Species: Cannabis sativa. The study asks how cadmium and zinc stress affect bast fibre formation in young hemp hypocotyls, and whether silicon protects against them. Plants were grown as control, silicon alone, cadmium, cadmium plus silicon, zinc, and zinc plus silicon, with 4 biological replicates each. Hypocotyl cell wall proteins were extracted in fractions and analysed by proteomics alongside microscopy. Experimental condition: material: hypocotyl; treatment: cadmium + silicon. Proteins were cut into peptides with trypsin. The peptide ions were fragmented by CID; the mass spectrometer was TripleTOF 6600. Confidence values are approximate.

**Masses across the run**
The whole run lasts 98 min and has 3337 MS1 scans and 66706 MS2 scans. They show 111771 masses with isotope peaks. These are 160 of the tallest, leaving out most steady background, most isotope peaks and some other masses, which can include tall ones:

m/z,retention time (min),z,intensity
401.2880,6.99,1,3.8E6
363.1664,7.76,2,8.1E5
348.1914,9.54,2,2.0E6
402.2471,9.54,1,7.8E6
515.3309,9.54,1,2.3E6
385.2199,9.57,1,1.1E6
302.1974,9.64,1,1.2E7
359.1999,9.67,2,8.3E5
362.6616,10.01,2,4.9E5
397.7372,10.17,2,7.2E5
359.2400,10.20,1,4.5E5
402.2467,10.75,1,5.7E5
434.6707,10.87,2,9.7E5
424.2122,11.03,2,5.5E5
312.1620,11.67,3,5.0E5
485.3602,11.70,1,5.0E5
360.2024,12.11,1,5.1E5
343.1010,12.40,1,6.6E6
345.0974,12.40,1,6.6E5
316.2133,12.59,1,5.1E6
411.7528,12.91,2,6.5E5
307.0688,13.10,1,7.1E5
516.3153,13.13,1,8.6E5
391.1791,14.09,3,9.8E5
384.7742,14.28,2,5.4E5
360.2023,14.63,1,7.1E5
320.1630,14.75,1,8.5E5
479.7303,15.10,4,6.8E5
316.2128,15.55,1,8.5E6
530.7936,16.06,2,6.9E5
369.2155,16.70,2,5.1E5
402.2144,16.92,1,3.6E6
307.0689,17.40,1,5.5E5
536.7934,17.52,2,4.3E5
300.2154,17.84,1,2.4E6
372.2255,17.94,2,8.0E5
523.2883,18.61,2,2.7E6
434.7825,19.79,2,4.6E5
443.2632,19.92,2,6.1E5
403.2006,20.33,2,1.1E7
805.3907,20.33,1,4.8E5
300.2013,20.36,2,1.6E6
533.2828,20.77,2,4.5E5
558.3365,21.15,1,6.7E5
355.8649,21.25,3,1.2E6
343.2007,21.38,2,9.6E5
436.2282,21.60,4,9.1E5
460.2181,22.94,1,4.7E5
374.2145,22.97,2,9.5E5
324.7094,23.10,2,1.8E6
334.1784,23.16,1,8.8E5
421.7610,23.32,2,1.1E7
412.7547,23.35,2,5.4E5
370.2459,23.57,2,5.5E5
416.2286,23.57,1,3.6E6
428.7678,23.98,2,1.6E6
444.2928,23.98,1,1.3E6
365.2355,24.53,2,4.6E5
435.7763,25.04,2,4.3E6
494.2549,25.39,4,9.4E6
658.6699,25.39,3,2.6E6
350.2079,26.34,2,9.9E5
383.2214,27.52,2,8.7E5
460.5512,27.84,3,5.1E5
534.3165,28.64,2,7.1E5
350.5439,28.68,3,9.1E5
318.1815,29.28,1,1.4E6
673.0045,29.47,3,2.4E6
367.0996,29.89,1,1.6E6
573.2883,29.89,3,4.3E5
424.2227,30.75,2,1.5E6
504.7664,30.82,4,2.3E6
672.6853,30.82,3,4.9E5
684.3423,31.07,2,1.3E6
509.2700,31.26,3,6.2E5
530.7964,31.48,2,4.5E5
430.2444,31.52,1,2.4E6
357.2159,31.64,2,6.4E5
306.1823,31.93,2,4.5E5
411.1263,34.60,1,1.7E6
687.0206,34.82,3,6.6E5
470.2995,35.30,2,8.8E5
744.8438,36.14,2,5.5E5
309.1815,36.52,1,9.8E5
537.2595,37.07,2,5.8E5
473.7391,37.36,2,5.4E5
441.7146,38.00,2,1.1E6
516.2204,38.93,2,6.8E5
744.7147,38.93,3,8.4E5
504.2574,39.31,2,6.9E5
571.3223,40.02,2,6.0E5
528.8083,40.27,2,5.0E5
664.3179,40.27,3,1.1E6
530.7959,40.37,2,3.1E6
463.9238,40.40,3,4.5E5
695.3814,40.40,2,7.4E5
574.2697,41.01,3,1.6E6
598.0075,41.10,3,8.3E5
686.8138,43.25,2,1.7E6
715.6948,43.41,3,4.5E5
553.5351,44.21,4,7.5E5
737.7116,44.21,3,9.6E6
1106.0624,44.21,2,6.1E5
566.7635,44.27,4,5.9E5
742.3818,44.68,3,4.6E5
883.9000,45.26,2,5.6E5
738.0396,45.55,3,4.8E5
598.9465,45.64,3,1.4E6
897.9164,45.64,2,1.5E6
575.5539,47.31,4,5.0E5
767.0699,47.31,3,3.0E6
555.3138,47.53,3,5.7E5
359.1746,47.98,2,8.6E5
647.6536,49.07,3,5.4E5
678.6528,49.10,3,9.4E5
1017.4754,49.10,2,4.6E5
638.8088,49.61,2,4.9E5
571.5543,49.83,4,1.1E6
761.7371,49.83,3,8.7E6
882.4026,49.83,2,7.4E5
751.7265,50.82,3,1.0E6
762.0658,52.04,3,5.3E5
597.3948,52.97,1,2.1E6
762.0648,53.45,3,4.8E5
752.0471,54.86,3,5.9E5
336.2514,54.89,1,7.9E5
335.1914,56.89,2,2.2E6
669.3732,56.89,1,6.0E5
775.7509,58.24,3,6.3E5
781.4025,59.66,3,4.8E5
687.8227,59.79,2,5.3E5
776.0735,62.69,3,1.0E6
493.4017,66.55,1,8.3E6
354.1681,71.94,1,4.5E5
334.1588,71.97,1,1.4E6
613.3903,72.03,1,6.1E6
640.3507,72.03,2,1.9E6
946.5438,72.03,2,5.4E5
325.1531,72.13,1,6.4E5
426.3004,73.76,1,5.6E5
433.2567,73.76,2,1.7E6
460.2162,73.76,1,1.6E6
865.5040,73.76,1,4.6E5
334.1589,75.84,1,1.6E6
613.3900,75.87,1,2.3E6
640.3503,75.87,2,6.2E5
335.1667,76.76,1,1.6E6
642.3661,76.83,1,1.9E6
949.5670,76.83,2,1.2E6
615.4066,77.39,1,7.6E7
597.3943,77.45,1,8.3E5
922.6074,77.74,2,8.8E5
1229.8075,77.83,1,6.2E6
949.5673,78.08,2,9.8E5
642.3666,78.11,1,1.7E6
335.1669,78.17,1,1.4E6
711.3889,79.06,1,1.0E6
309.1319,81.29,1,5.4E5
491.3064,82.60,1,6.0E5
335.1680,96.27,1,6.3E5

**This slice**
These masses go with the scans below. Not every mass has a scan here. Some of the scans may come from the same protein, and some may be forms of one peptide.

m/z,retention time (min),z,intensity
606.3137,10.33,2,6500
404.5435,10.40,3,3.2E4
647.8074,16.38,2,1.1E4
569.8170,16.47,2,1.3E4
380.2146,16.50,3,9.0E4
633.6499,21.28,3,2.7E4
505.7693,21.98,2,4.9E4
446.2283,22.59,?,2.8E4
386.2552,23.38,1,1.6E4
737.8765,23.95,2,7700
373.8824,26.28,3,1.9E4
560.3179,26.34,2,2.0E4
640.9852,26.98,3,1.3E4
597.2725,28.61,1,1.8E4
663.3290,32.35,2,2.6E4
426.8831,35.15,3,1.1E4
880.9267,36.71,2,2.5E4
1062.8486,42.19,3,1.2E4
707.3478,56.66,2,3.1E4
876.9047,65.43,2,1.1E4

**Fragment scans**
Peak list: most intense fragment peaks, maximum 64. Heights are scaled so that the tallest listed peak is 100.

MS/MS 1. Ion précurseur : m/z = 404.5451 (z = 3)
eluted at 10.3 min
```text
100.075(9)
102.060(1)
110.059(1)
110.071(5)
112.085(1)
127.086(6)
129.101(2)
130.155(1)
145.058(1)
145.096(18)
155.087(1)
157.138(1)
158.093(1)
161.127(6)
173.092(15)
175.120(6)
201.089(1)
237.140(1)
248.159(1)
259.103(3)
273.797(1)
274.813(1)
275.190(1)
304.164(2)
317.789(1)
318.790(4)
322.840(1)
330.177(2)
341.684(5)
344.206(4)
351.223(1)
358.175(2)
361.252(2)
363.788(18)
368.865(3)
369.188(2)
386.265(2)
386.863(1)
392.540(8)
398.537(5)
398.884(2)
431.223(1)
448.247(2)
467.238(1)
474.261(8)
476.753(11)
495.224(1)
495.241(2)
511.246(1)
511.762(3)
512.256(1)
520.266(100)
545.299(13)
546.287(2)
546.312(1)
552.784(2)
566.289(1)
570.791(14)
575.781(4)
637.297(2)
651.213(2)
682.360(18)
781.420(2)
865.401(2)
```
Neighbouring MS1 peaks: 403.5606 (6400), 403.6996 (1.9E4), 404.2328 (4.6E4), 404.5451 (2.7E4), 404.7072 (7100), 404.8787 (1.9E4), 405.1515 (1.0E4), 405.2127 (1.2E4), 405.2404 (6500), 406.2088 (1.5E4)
First choice: ATSGNVHAAVER
Match probability: 0.99
Source protein: Uncharacterized protein (F8388_007210, A0A7J6EH52)
What each peak is: 520.266 y10^2 | 682.360 y6 | 145.096 a2 | 173.092 b2 | 570.791 y11^2 | 545.299 y5 | 476.753 y9^2 | 474.261 y4 | 175.120 y1 | 110.071 Imm-H | 398.537 prec-18^3 | 341.684 y6^2 | 259.103 int SGN | 511.762 y10-17^2 | 781.420 y7 | 304.164 y2 | 448.247 y8^2 | 158.093 y1-17 | 512.256 b6-18

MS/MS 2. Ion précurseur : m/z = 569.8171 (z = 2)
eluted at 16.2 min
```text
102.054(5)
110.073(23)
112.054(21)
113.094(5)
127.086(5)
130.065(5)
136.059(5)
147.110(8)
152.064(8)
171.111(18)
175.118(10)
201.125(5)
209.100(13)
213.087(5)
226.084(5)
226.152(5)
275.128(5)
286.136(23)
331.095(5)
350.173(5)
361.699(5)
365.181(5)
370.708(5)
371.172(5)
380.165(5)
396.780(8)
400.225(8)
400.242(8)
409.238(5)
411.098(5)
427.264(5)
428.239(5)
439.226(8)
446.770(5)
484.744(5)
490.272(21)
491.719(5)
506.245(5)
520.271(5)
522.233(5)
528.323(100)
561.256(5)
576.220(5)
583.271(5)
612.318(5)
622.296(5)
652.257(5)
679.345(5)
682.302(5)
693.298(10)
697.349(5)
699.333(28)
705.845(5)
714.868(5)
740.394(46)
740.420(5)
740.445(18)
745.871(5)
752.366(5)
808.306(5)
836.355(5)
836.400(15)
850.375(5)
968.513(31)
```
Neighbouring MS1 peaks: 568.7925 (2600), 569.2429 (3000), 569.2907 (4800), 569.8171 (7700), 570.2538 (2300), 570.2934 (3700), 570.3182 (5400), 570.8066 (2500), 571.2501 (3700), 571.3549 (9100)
First choice: VADLPDPQRK
Match probability: 0.99
Source protein: Patellin-3 (LOC115718869, A0A803PXC4)
What each peak is: 528.323 y4 | 740.394 y6 | 968.513 y8 | 286.136 b3 | 171.111 b2 | 836.400 b8 | 147.110 y1 | 361.699 y6-18^2 | 370.708 y6^2 | 520.271 y9^2

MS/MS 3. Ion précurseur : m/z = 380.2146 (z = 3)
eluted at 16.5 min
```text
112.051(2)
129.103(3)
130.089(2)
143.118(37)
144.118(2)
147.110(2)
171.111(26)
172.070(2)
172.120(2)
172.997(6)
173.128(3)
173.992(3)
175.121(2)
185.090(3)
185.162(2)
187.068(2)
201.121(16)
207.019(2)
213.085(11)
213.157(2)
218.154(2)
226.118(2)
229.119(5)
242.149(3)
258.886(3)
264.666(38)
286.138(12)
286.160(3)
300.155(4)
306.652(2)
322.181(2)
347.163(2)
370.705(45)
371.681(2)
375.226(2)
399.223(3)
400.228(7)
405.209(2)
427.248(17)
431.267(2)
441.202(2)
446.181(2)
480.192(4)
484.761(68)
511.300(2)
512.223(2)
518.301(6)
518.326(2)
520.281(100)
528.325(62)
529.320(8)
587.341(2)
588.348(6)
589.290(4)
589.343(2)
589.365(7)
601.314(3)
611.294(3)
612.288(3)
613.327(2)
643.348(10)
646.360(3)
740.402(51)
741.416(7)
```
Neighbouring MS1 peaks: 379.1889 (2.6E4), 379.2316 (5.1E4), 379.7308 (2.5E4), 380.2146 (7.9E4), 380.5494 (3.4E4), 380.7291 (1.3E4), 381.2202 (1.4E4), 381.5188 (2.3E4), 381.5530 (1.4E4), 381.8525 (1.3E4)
Same neutral mass as scan 2, at another charge and at about the same time. Recurring here: that scan's b2, b3, y1, y4, y6, y6^2 and y9^2.
First choice: VADLPDPQRK
Match probability: 0.99
Source protein: Patellin-3 (LOC115718869, A0A803PXC4)
What each peak is: 520.281 y9^2 | 484.761 y8^2 | 528.325 y4 | 740.402 y6 | 370.705 y6^2 | 264.666 y4^2 | 143.118 a2 | 171.111 b2 | 427.248 y7^2 | 201.121 int DL-28 | 286.138 b3 | 213.085 int PD | 643.348 y5 | 229.119 int DL | 300.155 int ADL | 399.223 b4 | 611.294 b6 | 129.103 y1-18 | 130.089 y1-17 | 322.181 y5^2 | 431.267 y3 | 511.300 y4-17 | 226.118 int PQ | 147.110 y1

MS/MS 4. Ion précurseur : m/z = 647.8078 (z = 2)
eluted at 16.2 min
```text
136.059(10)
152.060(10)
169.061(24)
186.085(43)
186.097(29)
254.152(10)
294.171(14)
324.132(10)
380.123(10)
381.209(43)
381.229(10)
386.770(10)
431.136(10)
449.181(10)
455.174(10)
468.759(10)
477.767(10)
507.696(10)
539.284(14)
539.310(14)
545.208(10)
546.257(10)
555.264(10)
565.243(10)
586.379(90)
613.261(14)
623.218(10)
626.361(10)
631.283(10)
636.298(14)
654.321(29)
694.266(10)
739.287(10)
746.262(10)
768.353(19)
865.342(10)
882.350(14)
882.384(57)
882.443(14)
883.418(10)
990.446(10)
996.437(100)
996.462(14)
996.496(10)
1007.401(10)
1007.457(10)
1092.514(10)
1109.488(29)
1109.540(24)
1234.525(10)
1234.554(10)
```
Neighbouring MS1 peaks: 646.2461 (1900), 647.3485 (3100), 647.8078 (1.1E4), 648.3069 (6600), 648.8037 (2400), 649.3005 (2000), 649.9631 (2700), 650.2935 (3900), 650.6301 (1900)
First choice: ANINNNDSASFK
Match probability: 0.99
Source protein: Patellin-3 (LOC115718869, A0A803PXC4)
What each peak is: 996.437 y9 | 882.384 y8 | 186.085 b2 | 381.209 y3 | 654.321 y6 | 169.061 b2-17 | 1109.540 y10 | 768.353 y7 | 539.284 y5 | 636.298 y6-18 | 546.257 y10-18^2 | 555.264 y10^2 | 739.287 b7-17 | 1092.514 y10-17

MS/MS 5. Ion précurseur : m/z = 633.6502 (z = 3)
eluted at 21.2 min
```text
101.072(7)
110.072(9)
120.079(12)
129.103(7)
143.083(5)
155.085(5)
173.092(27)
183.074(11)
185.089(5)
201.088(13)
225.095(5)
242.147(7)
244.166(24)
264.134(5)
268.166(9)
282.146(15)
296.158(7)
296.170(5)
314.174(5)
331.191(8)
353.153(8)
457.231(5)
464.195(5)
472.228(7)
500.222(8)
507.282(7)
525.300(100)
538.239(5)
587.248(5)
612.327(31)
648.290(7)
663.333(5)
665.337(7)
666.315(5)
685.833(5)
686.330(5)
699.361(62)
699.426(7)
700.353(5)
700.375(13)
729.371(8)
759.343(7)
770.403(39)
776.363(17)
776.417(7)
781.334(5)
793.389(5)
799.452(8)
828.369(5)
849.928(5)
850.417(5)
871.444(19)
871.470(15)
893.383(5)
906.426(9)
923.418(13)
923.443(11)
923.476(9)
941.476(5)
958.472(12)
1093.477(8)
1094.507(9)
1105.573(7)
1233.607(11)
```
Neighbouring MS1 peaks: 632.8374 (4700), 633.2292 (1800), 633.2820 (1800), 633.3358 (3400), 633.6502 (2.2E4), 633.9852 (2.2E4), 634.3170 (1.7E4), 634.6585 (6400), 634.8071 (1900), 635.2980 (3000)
First choice: EALQSHQFSTASSPPSPK
Match probability: 0.99
Source protein: Patellin-3 (LOC115718869, A0A803PXC4)
What each peak is: 525.300 y5 | 699.361 y7 | 770.403 y8 | 612.327 y6 | 173.092 a2 | 244.166 y2 | 871.444 y9 | 776.363 b7-18 | 282.146 int SPP | 201.088 b2 | 120.079 Imm-F | 958.472 y10 | 183.074 b2-18 | 923.443 b8-18 | 1233.607 y12 | 110.072 Imm-H | 353.153 int QSH | 500.222 int SHQF | 101.072 Imm-Q | 129.103 y1-18 | 242.147 int LQ | 296.158 b3-18 | 1105.573 y11 | 225.095 int SH | 264.134 int SPP-18 | 314.174 b3 | 666.315 b6 | 685.833 y13^2 | 686.330 y13^2 M+1 | 793.389 y15^2 | 849.928 y16^2

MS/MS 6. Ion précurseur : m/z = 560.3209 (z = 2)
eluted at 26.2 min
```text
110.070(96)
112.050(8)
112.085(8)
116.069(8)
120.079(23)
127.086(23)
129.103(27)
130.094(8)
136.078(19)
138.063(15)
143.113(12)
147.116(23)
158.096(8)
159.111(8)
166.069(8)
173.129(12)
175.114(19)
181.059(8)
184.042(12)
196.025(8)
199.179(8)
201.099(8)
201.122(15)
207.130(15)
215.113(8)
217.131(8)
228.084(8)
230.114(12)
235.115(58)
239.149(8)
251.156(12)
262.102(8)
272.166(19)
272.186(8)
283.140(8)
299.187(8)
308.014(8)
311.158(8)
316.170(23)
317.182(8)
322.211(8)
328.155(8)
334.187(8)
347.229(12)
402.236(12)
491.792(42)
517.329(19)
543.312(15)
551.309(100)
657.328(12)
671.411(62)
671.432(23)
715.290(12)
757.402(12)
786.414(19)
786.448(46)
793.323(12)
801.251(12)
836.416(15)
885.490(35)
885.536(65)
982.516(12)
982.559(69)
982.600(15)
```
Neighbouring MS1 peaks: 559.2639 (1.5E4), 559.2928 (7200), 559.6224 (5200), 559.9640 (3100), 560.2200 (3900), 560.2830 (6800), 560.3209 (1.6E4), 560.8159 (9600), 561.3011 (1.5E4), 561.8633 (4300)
First choice: HPVDGVLGIGR
Match probability: 0.90
Source protein: Peptidase A1 domain-containing protein (F8388_011110, A0A7J6EBQ5)
What each peak is: 551.309 prec-18^2 | 110.070 Imm-H | 982.559 y10 | 671.411 y7 | 235.115 b2 | 786.448 y8 | 491.792 y10^2 | 757.402 b8-18 | 112.085 Imm-R-17 | 215.113 y2-17 | 299.187 y6-17^2 | 334.187 b3

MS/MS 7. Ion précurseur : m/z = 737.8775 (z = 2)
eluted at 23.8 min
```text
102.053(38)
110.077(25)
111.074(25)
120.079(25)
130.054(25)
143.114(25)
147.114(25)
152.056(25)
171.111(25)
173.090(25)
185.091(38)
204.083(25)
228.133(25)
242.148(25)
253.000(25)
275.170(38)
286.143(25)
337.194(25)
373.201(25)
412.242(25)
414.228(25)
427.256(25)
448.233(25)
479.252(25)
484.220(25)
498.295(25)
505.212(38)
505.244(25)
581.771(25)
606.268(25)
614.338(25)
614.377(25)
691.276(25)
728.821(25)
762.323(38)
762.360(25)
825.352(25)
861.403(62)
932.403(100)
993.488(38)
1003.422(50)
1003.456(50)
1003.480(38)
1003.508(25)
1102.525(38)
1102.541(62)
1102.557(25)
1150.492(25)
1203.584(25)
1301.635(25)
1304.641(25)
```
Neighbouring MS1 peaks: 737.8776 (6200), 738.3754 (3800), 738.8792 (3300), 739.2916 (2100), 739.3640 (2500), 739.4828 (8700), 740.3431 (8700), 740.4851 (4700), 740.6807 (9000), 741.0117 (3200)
First choice: VATTVAAVAADDDGAK
Match probability: 0.99
Source protein: Patellin-3 (LOC115718869, A0A803PXC4)
What each peak is: 861.403 y9 | 1102.541 y12 | 275.170 y3 | 762.323 y8 | 1003.480 y11 | 147.114 y1 | 171.111 b2 | 242.148 int VAA | 373.201 b4 | 691.276 y7 | 1203.584 y13 | 1304.641 y14

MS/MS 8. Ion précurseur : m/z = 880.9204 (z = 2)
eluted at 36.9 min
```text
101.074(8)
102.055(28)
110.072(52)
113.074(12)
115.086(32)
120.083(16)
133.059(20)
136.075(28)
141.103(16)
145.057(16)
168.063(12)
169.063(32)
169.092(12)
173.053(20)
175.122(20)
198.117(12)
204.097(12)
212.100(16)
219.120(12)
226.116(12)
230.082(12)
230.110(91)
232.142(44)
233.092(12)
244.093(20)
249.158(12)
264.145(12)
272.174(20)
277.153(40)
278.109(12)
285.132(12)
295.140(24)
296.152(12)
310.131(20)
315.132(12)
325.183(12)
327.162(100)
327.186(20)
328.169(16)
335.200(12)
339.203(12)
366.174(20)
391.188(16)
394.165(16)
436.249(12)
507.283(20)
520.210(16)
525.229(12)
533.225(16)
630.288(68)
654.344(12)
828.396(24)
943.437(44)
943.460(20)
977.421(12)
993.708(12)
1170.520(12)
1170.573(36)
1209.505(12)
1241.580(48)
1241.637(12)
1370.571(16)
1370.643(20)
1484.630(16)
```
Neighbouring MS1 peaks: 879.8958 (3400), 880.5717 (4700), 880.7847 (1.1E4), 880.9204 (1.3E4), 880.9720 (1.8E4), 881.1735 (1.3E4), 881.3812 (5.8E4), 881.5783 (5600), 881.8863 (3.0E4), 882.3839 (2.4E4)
First choice: LYNEANIDSSFATSTK
Match probability: 0.99
Source protein: peroxidase (F8388_022066, A0A7J6GA57)
What each peak is: 1241.580 y12 | 943.437 y9 | 277.153 b2 | 1170.573 y11 | 102.055 Imm-E | 136.075 Imm-Y | 828.396 y8 | 507.283 y5 | 1370.643 y13 | 120.083 Imm-F | 249.158 a2 | 315.132 int NEA | 436.249 y4 | 654.344 y6

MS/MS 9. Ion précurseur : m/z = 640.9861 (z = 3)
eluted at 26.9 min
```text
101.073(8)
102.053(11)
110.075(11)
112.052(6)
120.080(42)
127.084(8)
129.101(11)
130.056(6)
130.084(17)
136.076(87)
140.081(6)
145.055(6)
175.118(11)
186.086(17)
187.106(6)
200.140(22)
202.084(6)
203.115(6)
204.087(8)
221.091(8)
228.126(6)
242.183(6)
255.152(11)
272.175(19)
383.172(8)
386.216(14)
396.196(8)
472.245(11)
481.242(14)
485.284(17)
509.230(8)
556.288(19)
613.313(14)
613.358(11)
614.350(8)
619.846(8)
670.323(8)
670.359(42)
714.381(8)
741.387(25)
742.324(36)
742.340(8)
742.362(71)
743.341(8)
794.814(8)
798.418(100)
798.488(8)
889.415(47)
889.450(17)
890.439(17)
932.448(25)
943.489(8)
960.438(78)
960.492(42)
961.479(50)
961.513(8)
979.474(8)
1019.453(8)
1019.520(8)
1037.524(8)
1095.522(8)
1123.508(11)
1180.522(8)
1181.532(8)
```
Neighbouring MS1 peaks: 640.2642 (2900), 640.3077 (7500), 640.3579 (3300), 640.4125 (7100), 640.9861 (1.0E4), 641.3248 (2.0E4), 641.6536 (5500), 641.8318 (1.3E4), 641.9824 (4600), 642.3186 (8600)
First choice: RVNADGEFAYGAGQVNPR
Match probability: 0.99
Source protein: Uncharacterized protein (F8388_006749, A0A7J6GV35)
What each peak is: 798.418 y8 | 136.076 Imm-Y | 960.438 b9 | 961.479 y9 | 889.415 b8 | 120.080 b2-17^2 | 670.359 y6 | 741.387 y7 | 932.448 a9 | 272.175 y2 | 556.288 b5 | 186.086 int NA | 485.284 y4 | 386.216 y3 | 481.242 y9^2 | 613.313 b6 | 102.053 Imm-E | 175.118 y1 | 1123.508 b10 | 221.091 int YG | 742.340 b7 | 1095.522 a10 | 1180.522 b11 | 1181.532 b11 M+1

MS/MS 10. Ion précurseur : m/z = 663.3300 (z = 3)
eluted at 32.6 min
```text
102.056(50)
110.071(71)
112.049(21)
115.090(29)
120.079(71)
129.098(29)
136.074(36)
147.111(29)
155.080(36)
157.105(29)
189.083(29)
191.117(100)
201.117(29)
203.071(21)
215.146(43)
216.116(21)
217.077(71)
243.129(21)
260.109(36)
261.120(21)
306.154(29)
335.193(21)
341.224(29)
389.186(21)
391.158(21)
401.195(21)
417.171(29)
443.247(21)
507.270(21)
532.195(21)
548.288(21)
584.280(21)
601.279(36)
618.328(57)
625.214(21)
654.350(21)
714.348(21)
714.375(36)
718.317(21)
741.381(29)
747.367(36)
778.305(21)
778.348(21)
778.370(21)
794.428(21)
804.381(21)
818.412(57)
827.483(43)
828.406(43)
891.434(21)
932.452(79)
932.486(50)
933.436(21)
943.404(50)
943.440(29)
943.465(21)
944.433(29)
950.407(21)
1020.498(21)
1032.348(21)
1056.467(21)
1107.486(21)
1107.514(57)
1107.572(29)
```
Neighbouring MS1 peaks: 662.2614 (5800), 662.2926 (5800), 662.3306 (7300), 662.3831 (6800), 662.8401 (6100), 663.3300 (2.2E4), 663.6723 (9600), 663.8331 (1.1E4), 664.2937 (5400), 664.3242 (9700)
Against scan 8, the neutral mass is about 227.14 Da heavier. Recurring here: that scan's y6, y8 and y9.
First choice: ARLYNEANIDSSFATSTK
Match probability: 0.99
Source protein: peroxidase (F8388_022066, A0A7J6GA57)
What each peak is: 932.452 b8 | 120.079 Imm-F | 618.328 b5 | 818.412 b7 | 102.056 Imm-E | 828.406 y8 | 136.074 Imm-Y | 747.367 b6 | 147.111 y1 | 341.224 b3 | 741.381 y7 | 943.440 y9 | 335.193 y3 | 401.195 b7-17^2 | 507.270 y5 | 654.350 y6

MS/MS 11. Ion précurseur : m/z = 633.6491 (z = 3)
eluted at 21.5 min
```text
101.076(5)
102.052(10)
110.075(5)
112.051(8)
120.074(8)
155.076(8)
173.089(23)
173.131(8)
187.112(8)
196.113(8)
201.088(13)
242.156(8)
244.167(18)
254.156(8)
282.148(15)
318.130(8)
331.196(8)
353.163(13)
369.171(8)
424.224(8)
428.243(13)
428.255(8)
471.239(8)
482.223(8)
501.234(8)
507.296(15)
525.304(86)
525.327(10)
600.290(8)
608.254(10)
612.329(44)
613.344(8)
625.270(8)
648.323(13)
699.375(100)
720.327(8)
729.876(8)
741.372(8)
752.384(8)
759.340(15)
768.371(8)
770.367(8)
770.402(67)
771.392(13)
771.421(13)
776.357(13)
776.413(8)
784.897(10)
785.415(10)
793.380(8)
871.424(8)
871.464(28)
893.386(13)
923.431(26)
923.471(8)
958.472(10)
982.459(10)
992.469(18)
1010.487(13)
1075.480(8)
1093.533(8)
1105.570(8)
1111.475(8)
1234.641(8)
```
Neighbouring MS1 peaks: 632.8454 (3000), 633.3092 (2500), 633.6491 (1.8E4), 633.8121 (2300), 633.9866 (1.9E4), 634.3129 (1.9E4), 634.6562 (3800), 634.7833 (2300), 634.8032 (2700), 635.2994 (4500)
The same precursor as scan 5 and at about the same time. Recurring here: scan 5's y5, y6, y7, y8, y9, y10, y11 and y15^2.
First choice: EALQSHQFSTASSPPSPK
Match probability: 0.99
Source protein: Patellin-3 (LOC115718869, A0A803PXC4)
What each peak is: 699.375 y7 | 525.304 y5 | 770.402 y8 | 612.329 y6 | 871.464 y9 | 923.431 b8-18 | 244.167 y2 | 282.148 int SPP | 507.296 y5-18 | 201.088 b2 | 776.357 b7-18 | 1010.487 b9-18 | 958.472 y10 | 331.196 y3 | 424.224 b4-18 | 428.255 y4 | 471.239 y10-17^2 | 752.384 y8-18 | 793.380 y15^2 | 1105.570 y11

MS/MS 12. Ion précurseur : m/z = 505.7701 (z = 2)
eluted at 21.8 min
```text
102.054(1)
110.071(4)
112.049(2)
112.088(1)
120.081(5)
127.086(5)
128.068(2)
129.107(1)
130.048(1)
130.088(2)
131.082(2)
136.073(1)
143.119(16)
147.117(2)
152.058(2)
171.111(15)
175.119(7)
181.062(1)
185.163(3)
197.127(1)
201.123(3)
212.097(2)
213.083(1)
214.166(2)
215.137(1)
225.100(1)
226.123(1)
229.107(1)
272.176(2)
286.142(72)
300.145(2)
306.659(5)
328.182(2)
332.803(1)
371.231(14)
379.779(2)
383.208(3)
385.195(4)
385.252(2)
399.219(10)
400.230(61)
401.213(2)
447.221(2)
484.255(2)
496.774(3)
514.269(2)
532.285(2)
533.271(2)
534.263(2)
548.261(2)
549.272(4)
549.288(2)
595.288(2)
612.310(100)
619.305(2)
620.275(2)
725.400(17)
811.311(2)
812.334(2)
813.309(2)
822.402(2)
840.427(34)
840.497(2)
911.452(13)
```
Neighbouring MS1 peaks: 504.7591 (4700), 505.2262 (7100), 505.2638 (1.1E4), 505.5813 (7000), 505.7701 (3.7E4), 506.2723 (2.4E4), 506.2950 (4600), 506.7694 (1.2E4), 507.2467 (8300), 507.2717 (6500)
Against scan 2, this peptide measures about 128.09 Da lighter. The peaks in common include scan 2's b2 and b3. Moved by the same mass, divided by the ion's charge: that scan's y4 to 400.230 (y3 here), y6 to 612.310 (y5 here), y6^2 to 306.659 (y5^2 here), y8 to 840.427 (y7 here).
First choice: VADLPDPQR
Match probability: 0.99
Source protein: Patellin-3 (LOC115718869, A0A803PXC4)
What each peak is: 612.310 y5 | 286.142 b3 | 400.230 y3 | 840.427 y7 | 725.400 y6 | 143.119 a2 | 171.111 b2 | 371.231 a4 | 911.452 y8 | 399.219 b4 | 175.119 y1 | 306.659 y5^2 | 383.208 y3-17 | 447.221 y8-18^2 | 822.402 y7-18 | 595.288 y5-17 | 112.088 Imm-R-17

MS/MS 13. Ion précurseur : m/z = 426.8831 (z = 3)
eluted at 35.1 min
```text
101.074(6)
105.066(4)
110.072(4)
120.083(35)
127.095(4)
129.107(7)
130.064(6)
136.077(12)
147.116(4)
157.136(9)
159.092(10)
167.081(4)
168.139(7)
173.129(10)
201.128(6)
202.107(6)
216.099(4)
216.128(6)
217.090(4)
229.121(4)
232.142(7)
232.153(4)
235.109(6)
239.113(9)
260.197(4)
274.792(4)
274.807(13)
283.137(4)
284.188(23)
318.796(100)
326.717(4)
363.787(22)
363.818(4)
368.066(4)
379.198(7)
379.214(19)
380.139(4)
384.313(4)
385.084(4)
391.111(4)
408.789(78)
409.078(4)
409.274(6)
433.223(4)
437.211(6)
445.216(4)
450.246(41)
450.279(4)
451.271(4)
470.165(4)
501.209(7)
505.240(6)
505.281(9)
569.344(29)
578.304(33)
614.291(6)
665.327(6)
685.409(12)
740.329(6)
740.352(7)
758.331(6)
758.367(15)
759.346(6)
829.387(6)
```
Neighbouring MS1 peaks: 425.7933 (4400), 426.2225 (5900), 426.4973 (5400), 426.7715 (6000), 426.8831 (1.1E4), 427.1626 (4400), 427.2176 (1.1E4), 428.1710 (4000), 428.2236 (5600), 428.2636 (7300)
First choice: THFDLSGAAFGR
Match probability: 0.99
Source protein: Uncharacterized protein (F8388_001863, A0A7J6EKA5)
What each peak is: 450.246 y4 | 120.083 Imm-F | 578.304 y6 | 379.214 y3 | 239.113 b2 | 232.142 y2 | 501.209 b4 | 614.291 b5 | 665.327 y7 | 740.329 b7-18 | 829.387 b8 | 110.072 Imm-H | 216.099 int SGA | 433.223 y4-17

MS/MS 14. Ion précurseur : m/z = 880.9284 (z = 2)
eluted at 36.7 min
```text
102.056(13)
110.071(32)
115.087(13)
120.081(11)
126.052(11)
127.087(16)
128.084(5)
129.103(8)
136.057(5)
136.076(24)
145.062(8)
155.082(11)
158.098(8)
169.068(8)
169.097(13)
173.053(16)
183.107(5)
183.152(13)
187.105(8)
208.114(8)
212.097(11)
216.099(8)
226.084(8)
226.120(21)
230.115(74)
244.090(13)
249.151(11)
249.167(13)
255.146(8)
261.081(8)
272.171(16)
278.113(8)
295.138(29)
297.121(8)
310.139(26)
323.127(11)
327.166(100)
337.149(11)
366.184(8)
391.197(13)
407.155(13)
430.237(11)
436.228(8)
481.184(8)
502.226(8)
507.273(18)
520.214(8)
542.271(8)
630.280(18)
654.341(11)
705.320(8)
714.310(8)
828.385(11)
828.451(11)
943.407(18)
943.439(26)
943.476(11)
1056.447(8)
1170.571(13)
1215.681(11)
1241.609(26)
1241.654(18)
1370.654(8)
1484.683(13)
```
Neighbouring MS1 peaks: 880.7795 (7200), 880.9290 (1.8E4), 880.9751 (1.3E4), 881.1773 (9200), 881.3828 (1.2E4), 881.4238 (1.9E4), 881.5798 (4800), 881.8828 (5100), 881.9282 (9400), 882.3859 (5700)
Same precursor as scan 8 and at about the same time. The peaks in common include that scan's y5, y6, y9, y11 and y13.
First choice: LYNEANIDSSFATSTK
Match probability: 0.99
Source protein: peroxidase (F8388_022066, A0A7J6GA57)
What each peak is: 943.439 y9 | 1241.609 y12 | 136.076 Imm-Y | 507.273 y5 | 102.056 Imm-E | 391.197 b3 | 1170.571 y11 | 1484.683 y14 | 120.081 Imm-F | 654.341 y6 | 129.103 y1-18 | 502.226 b4-18 | 705.320 b6 | 1370.654 y13

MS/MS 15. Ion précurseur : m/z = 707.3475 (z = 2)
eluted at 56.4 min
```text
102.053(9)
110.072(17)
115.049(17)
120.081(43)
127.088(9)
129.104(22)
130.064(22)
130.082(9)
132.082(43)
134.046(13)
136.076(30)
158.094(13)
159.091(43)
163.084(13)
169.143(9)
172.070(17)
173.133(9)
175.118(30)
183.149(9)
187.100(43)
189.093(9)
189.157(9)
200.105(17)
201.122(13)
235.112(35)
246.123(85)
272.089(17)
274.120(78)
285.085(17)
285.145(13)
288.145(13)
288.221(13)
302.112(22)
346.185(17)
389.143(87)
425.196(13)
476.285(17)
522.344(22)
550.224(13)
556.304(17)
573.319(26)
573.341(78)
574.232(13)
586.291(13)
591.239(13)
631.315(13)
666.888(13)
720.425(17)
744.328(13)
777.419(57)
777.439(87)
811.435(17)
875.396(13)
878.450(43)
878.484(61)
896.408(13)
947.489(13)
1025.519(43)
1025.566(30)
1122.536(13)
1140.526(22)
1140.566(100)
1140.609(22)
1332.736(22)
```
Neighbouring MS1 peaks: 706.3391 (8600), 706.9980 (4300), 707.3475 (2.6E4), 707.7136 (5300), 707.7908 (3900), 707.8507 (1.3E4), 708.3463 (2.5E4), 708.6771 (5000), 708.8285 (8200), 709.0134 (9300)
First choice: SWDFTGFPITSR
Match probability: 0.99
Source protein: Uncharacterized protein (F8388_006749, A0A7J6GV35)
What each peak is: 1140.566 y10 | 389.143 b3 | 246.123 a2 | 274.120 b2 | 573.341 y5 | 878.484 y8 | 777.419 y7 | 120.081 Imm-F | 159.091 Imm-W | 175.118 y1 | 302.112 int WD | 476.285 y4 | 556.304 y5-17 | 158.094 y1-17 | 1122.536 y10-18

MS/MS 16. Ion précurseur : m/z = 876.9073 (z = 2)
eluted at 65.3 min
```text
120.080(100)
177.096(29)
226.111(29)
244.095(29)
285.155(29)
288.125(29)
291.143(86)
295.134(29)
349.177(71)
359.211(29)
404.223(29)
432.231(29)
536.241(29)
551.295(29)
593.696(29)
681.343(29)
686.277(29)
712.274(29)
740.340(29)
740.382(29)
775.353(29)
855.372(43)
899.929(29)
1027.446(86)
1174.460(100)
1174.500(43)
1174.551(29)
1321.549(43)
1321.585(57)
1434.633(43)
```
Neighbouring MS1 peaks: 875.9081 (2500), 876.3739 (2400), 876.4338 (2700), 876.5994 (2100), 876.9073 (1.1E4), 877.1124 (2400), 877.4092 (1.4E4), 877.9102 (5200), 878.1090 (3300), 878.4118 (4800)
First choice: GGGFLFFGDDLYDSSR
Match probability: 0.90
Source protein: Peptidase A1 domain-containing protein (F8388_011110, A0A7J6EBQ5)
What each peak is: 120.080 Imm-F | 1027.446 y9 | 349.177 y3 | 1321.585 y11 | 855.372 y7 | 1174.500 y10 | 1434.633 y12 | 432.231 b5

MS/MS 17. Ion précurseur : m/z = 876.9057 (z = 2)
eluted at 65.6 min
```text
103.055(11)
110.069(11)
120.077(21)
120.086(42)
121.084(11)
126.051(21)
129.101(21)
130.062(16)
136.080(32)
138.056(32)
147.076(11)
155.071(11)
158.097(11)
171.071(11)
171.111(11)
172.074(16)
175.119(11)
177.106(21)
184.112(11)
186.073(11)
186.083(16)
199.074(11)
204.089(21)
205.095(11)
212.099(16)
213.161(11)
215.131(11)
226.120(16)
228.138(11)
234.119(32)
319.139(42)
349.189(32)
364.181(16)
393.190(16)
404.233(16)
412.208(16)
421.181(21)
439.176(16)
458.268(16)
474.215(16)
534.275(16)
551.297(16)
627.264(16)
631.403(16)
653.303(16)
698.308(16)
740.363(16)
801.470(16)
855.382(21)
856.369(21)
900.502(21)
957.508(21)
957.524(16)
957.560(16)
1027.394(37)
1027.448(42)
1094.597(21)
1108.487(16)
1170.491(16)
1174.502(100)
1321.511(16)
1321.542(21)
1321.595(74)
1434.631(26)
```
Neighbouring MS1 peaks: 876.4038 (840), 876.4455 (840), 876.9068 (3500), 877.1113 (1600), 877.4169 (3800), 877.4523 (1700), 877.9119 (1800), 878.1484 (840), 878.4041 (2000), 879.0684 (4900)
The same precursor as scan 16 and at about the same time. Recurring here: scan 16's y7, y9, y10, y11 and y12.
First choice: GGGFLFFGDDLYDSSR
Match probability: 0.99
Source protein: Peptidase A1 domain-containing protein (F8388_011110, A0A7J6EBQ5)
What each peak is: 1174.502 y10 | 1321.595 y11 | 319.139 b4 | 1027.448 y9 | 349.189 y3 | 1434.631 y12 | 855.382 y7 | 172.074 b3 | 627.264 y5 | 740.363 y6 | 175.119 y1

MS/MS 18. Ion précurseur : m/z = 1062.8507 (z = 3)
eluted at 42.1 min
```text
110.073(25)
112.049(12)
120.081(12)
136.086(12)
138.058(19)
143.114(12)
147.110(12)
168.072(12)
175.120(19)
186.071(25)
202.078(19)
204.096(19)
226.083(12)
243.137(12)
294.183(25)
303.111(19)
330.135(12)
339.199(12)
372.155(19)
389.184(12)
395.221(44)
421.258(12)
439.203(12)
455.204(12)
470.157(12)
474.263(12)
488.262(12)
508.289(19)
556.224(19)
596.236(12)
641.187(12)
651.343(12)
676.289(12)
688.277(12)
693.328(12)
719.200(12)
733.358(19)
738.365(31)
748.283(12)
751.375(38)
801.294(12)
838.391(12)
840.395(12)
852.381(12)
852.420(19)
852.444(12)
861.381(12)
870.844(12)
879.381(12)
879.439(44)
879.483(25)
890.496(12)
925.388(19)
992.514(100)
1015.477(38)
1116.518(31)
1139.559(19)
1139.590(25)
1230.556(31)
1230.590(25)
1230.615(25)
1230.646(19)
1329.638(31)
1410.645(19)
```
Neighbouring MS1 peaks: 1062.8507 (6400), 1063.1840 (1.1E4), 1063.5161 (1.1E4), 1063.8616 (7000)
First choice: GLLHSDQQLFSGGSTNSQVNTYNSNAATFK
Match probability: 0.99
Source protein: peroxidase (F8388_022066, A0A7J6GA57)
What each peak is: 992.514 b9 | 879.439 b8 | 751.375 b7 | 1015.477 y9 | 738.365 y7 | 1116.518 y10 | 1329.638 y12 | 110.073 Imm-H | 294.183 y2 | 1139.590 b10 | 1230.590 y11 | 508.289 b5 | 733.358 b7-18 | 852.420 y8 | 1410.645 b14-17 | 120.081 Imm-F | 147.110 y1 | 421.258 b4 | 651.343 y6

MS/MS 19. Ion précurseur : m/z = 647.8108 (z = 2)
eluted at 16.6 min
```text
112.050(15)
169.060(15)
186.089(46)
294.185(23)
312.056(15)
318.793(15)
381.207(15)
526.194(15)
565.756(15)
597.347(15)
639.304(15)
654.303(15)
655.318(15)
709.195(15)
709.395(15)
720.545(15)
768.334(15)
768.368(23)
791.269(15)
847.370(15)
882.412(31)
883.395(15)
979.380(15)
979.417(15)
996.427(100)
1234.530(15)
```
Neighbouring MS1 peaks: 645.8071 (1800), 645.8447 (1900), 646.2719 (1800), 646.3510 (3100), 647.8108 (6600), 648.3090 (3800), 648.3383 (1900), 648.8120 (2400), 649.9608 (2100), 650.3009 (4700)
Same precursor as scan 4 and at about the same time. Recurring here: that scan's b2, y3 and y9.
First choice: ANINNNDSASFK
Match probability: 0.99
Source protein: Patellin-3 (LOC115718869, A0A803PXC4)
What each peak is: 996.427 y9 | 186.089 b2 | 882.412 y8 | 294.185 y2 | 169.060 b2-17 | 381.207 y3 | 639.304 prec-17^2 | 654.303 y6 | 979.417 y9-17

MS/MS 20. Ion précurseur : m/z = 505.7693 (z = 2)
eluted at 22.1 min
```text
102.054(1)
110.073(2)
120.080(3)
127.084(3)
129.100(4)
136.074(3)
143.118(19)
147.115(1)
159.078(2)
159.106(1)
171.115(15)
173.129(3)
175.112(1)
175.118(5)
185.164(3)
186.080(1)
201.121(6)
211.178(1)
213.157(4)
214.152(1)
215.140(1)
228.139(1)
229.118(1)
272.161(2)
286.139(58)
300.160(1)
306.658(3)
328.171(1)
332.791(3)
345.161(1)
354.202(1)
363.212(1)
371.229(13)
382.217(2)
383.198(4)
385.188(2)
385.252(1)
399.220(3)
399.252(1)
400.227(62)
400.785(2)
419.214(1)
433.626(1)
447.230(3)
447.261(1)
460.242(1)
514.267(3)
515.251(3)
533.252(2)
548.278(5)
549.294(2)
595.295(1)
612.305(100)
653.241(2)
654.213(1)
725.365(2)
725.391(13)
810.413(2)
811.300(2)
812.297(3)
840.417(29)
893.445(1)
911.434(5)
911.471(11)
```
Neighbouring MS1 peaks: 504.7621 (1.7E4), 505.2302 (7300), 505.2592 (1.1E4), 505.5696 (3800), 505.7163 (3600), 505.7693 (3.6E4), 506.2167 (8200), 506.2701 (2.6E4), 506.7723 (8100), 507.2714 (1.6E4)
Same precursor as scan 12 and at about the same time. The peaks in common include scan 12's b3, b4, y1, y3, y5, y5^2, y6 and y7.
First choice: VADLPDPQR
Match probability: 0.99
Source protein: Patellin-3 (LOC115718869, A0A803PXC4)
What each peak is: 612.305 y5 | 400.227 y3 | 286.139 b3 | 840.417 y7 | 143.118 a2 | 171.115 b2 | 725.391 y6 | 371.229 a4 | 201.121 int DL-28 | 175.118 y1 | 383.198 y3-17 | 306.658 y5^2 | 399.220 b4 | 447.230 y8-18^2 | 515.251 y4 | 382.217 y3-18 | 229.118 int DL | 893.445 y8-18

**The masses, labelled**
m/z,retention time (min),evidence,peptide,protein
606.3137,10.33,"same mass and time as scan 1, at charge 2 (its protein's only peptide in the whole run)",ATSGNVHAAVER,Uncharacterized protein (A0A7J6EH52) (rests on one peptide)
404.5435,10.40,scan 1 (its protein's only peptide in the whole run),ATSGNVHAAVER,Uncharacterized protein (A0A7J6EH52) (rests on one peptide)
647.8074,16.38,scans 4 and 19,ANINNNDSASFK,Patellin-3 (A0A803PXC4)
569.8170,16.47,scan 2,VADLPDPQRK,Patellin-3 (A0A803PXC4)
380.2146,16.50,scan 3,VADLPDPQRK,Patellin-3 (A0A803PXC4)
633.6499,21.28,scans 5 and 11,EALQSHQFSTASSPPSPK,Patellin-3 (A0A803PXC4)
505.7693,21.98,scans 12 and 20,VADLPDPQR,Patellin-3 (A0A803PXC4)
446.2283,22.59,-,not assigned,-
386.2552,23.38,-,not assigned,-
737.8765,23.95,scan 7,VATTVAAVAADDDGAK,Patellin-3 (A0A803PXC4)
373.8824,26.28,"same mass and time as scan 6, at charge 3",HPVDGVLGIGR,Peptidase A1 domain-containing protein (A0A7J6EBQ5)
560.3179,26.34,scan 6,HPVDGVLGIGR,Peptidase A1 domain-containing protein (A0A7J6EBQ5)
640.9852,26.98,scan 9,RVNADGEFAYGAGQVNPR,Uncharacterized protein (A0A7J6GV35)
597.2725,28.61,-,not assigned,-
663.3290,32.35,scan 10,ARLYNEANIDSSFATSTK,peroxidase (A0A7J6GA57)
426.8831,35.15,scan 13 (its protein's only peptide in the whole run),THFDLSGAAFGR,Uncharacterized protein (A0A7J6EKA5) (rests on one peptide)
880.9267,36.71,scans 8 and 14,LYNEANIDSSFATSTK,peroxidase (A0A7J6GA57)
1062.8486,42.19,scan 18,GLLHSDQQLFSGGSTNSQVNTYNSNAATFK,peroxidase (A0A7J6GA57)
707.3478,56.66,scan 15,SWDFTGFPITSR,Uncharacterized protein (A0A7J6GV35)
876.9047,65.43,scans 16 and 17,GGGFLFFGDDLYDSSR,Peptidase A1 domain-containing protein (A0A7J6EBQ5)

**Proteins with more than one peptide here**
- Scans 2, 3, 4, 5, 7, 11, 12, 19 and 20: 5 peptides of Patellin-3 (LOC115718869, A0A803PXC4). These scans cover residues 62-73, 79-88, 99-116 and 167-182 of its 576 residues.
- Scans 6, 16 and 17: 2 peptides of Peptidase A1 domain-containing protein (F8388_011110, A0A7J6EBQ5). These scans cover residues 240-250 and 277-292 of its 475 residues.
- Scans 8, 10, 14 and 18: 3 peptides of peroxidase (F8388_022066, A0A7J6GA57). These scans cover residues 87-104 and 140-169 of its 200 residues.
- Scans 9 and 15: 2 peptides of Uncharacterized protein (F8388_006749, A0A7J6GV35). These scans cover residues 118-129 and 574-591 of its 770 residues.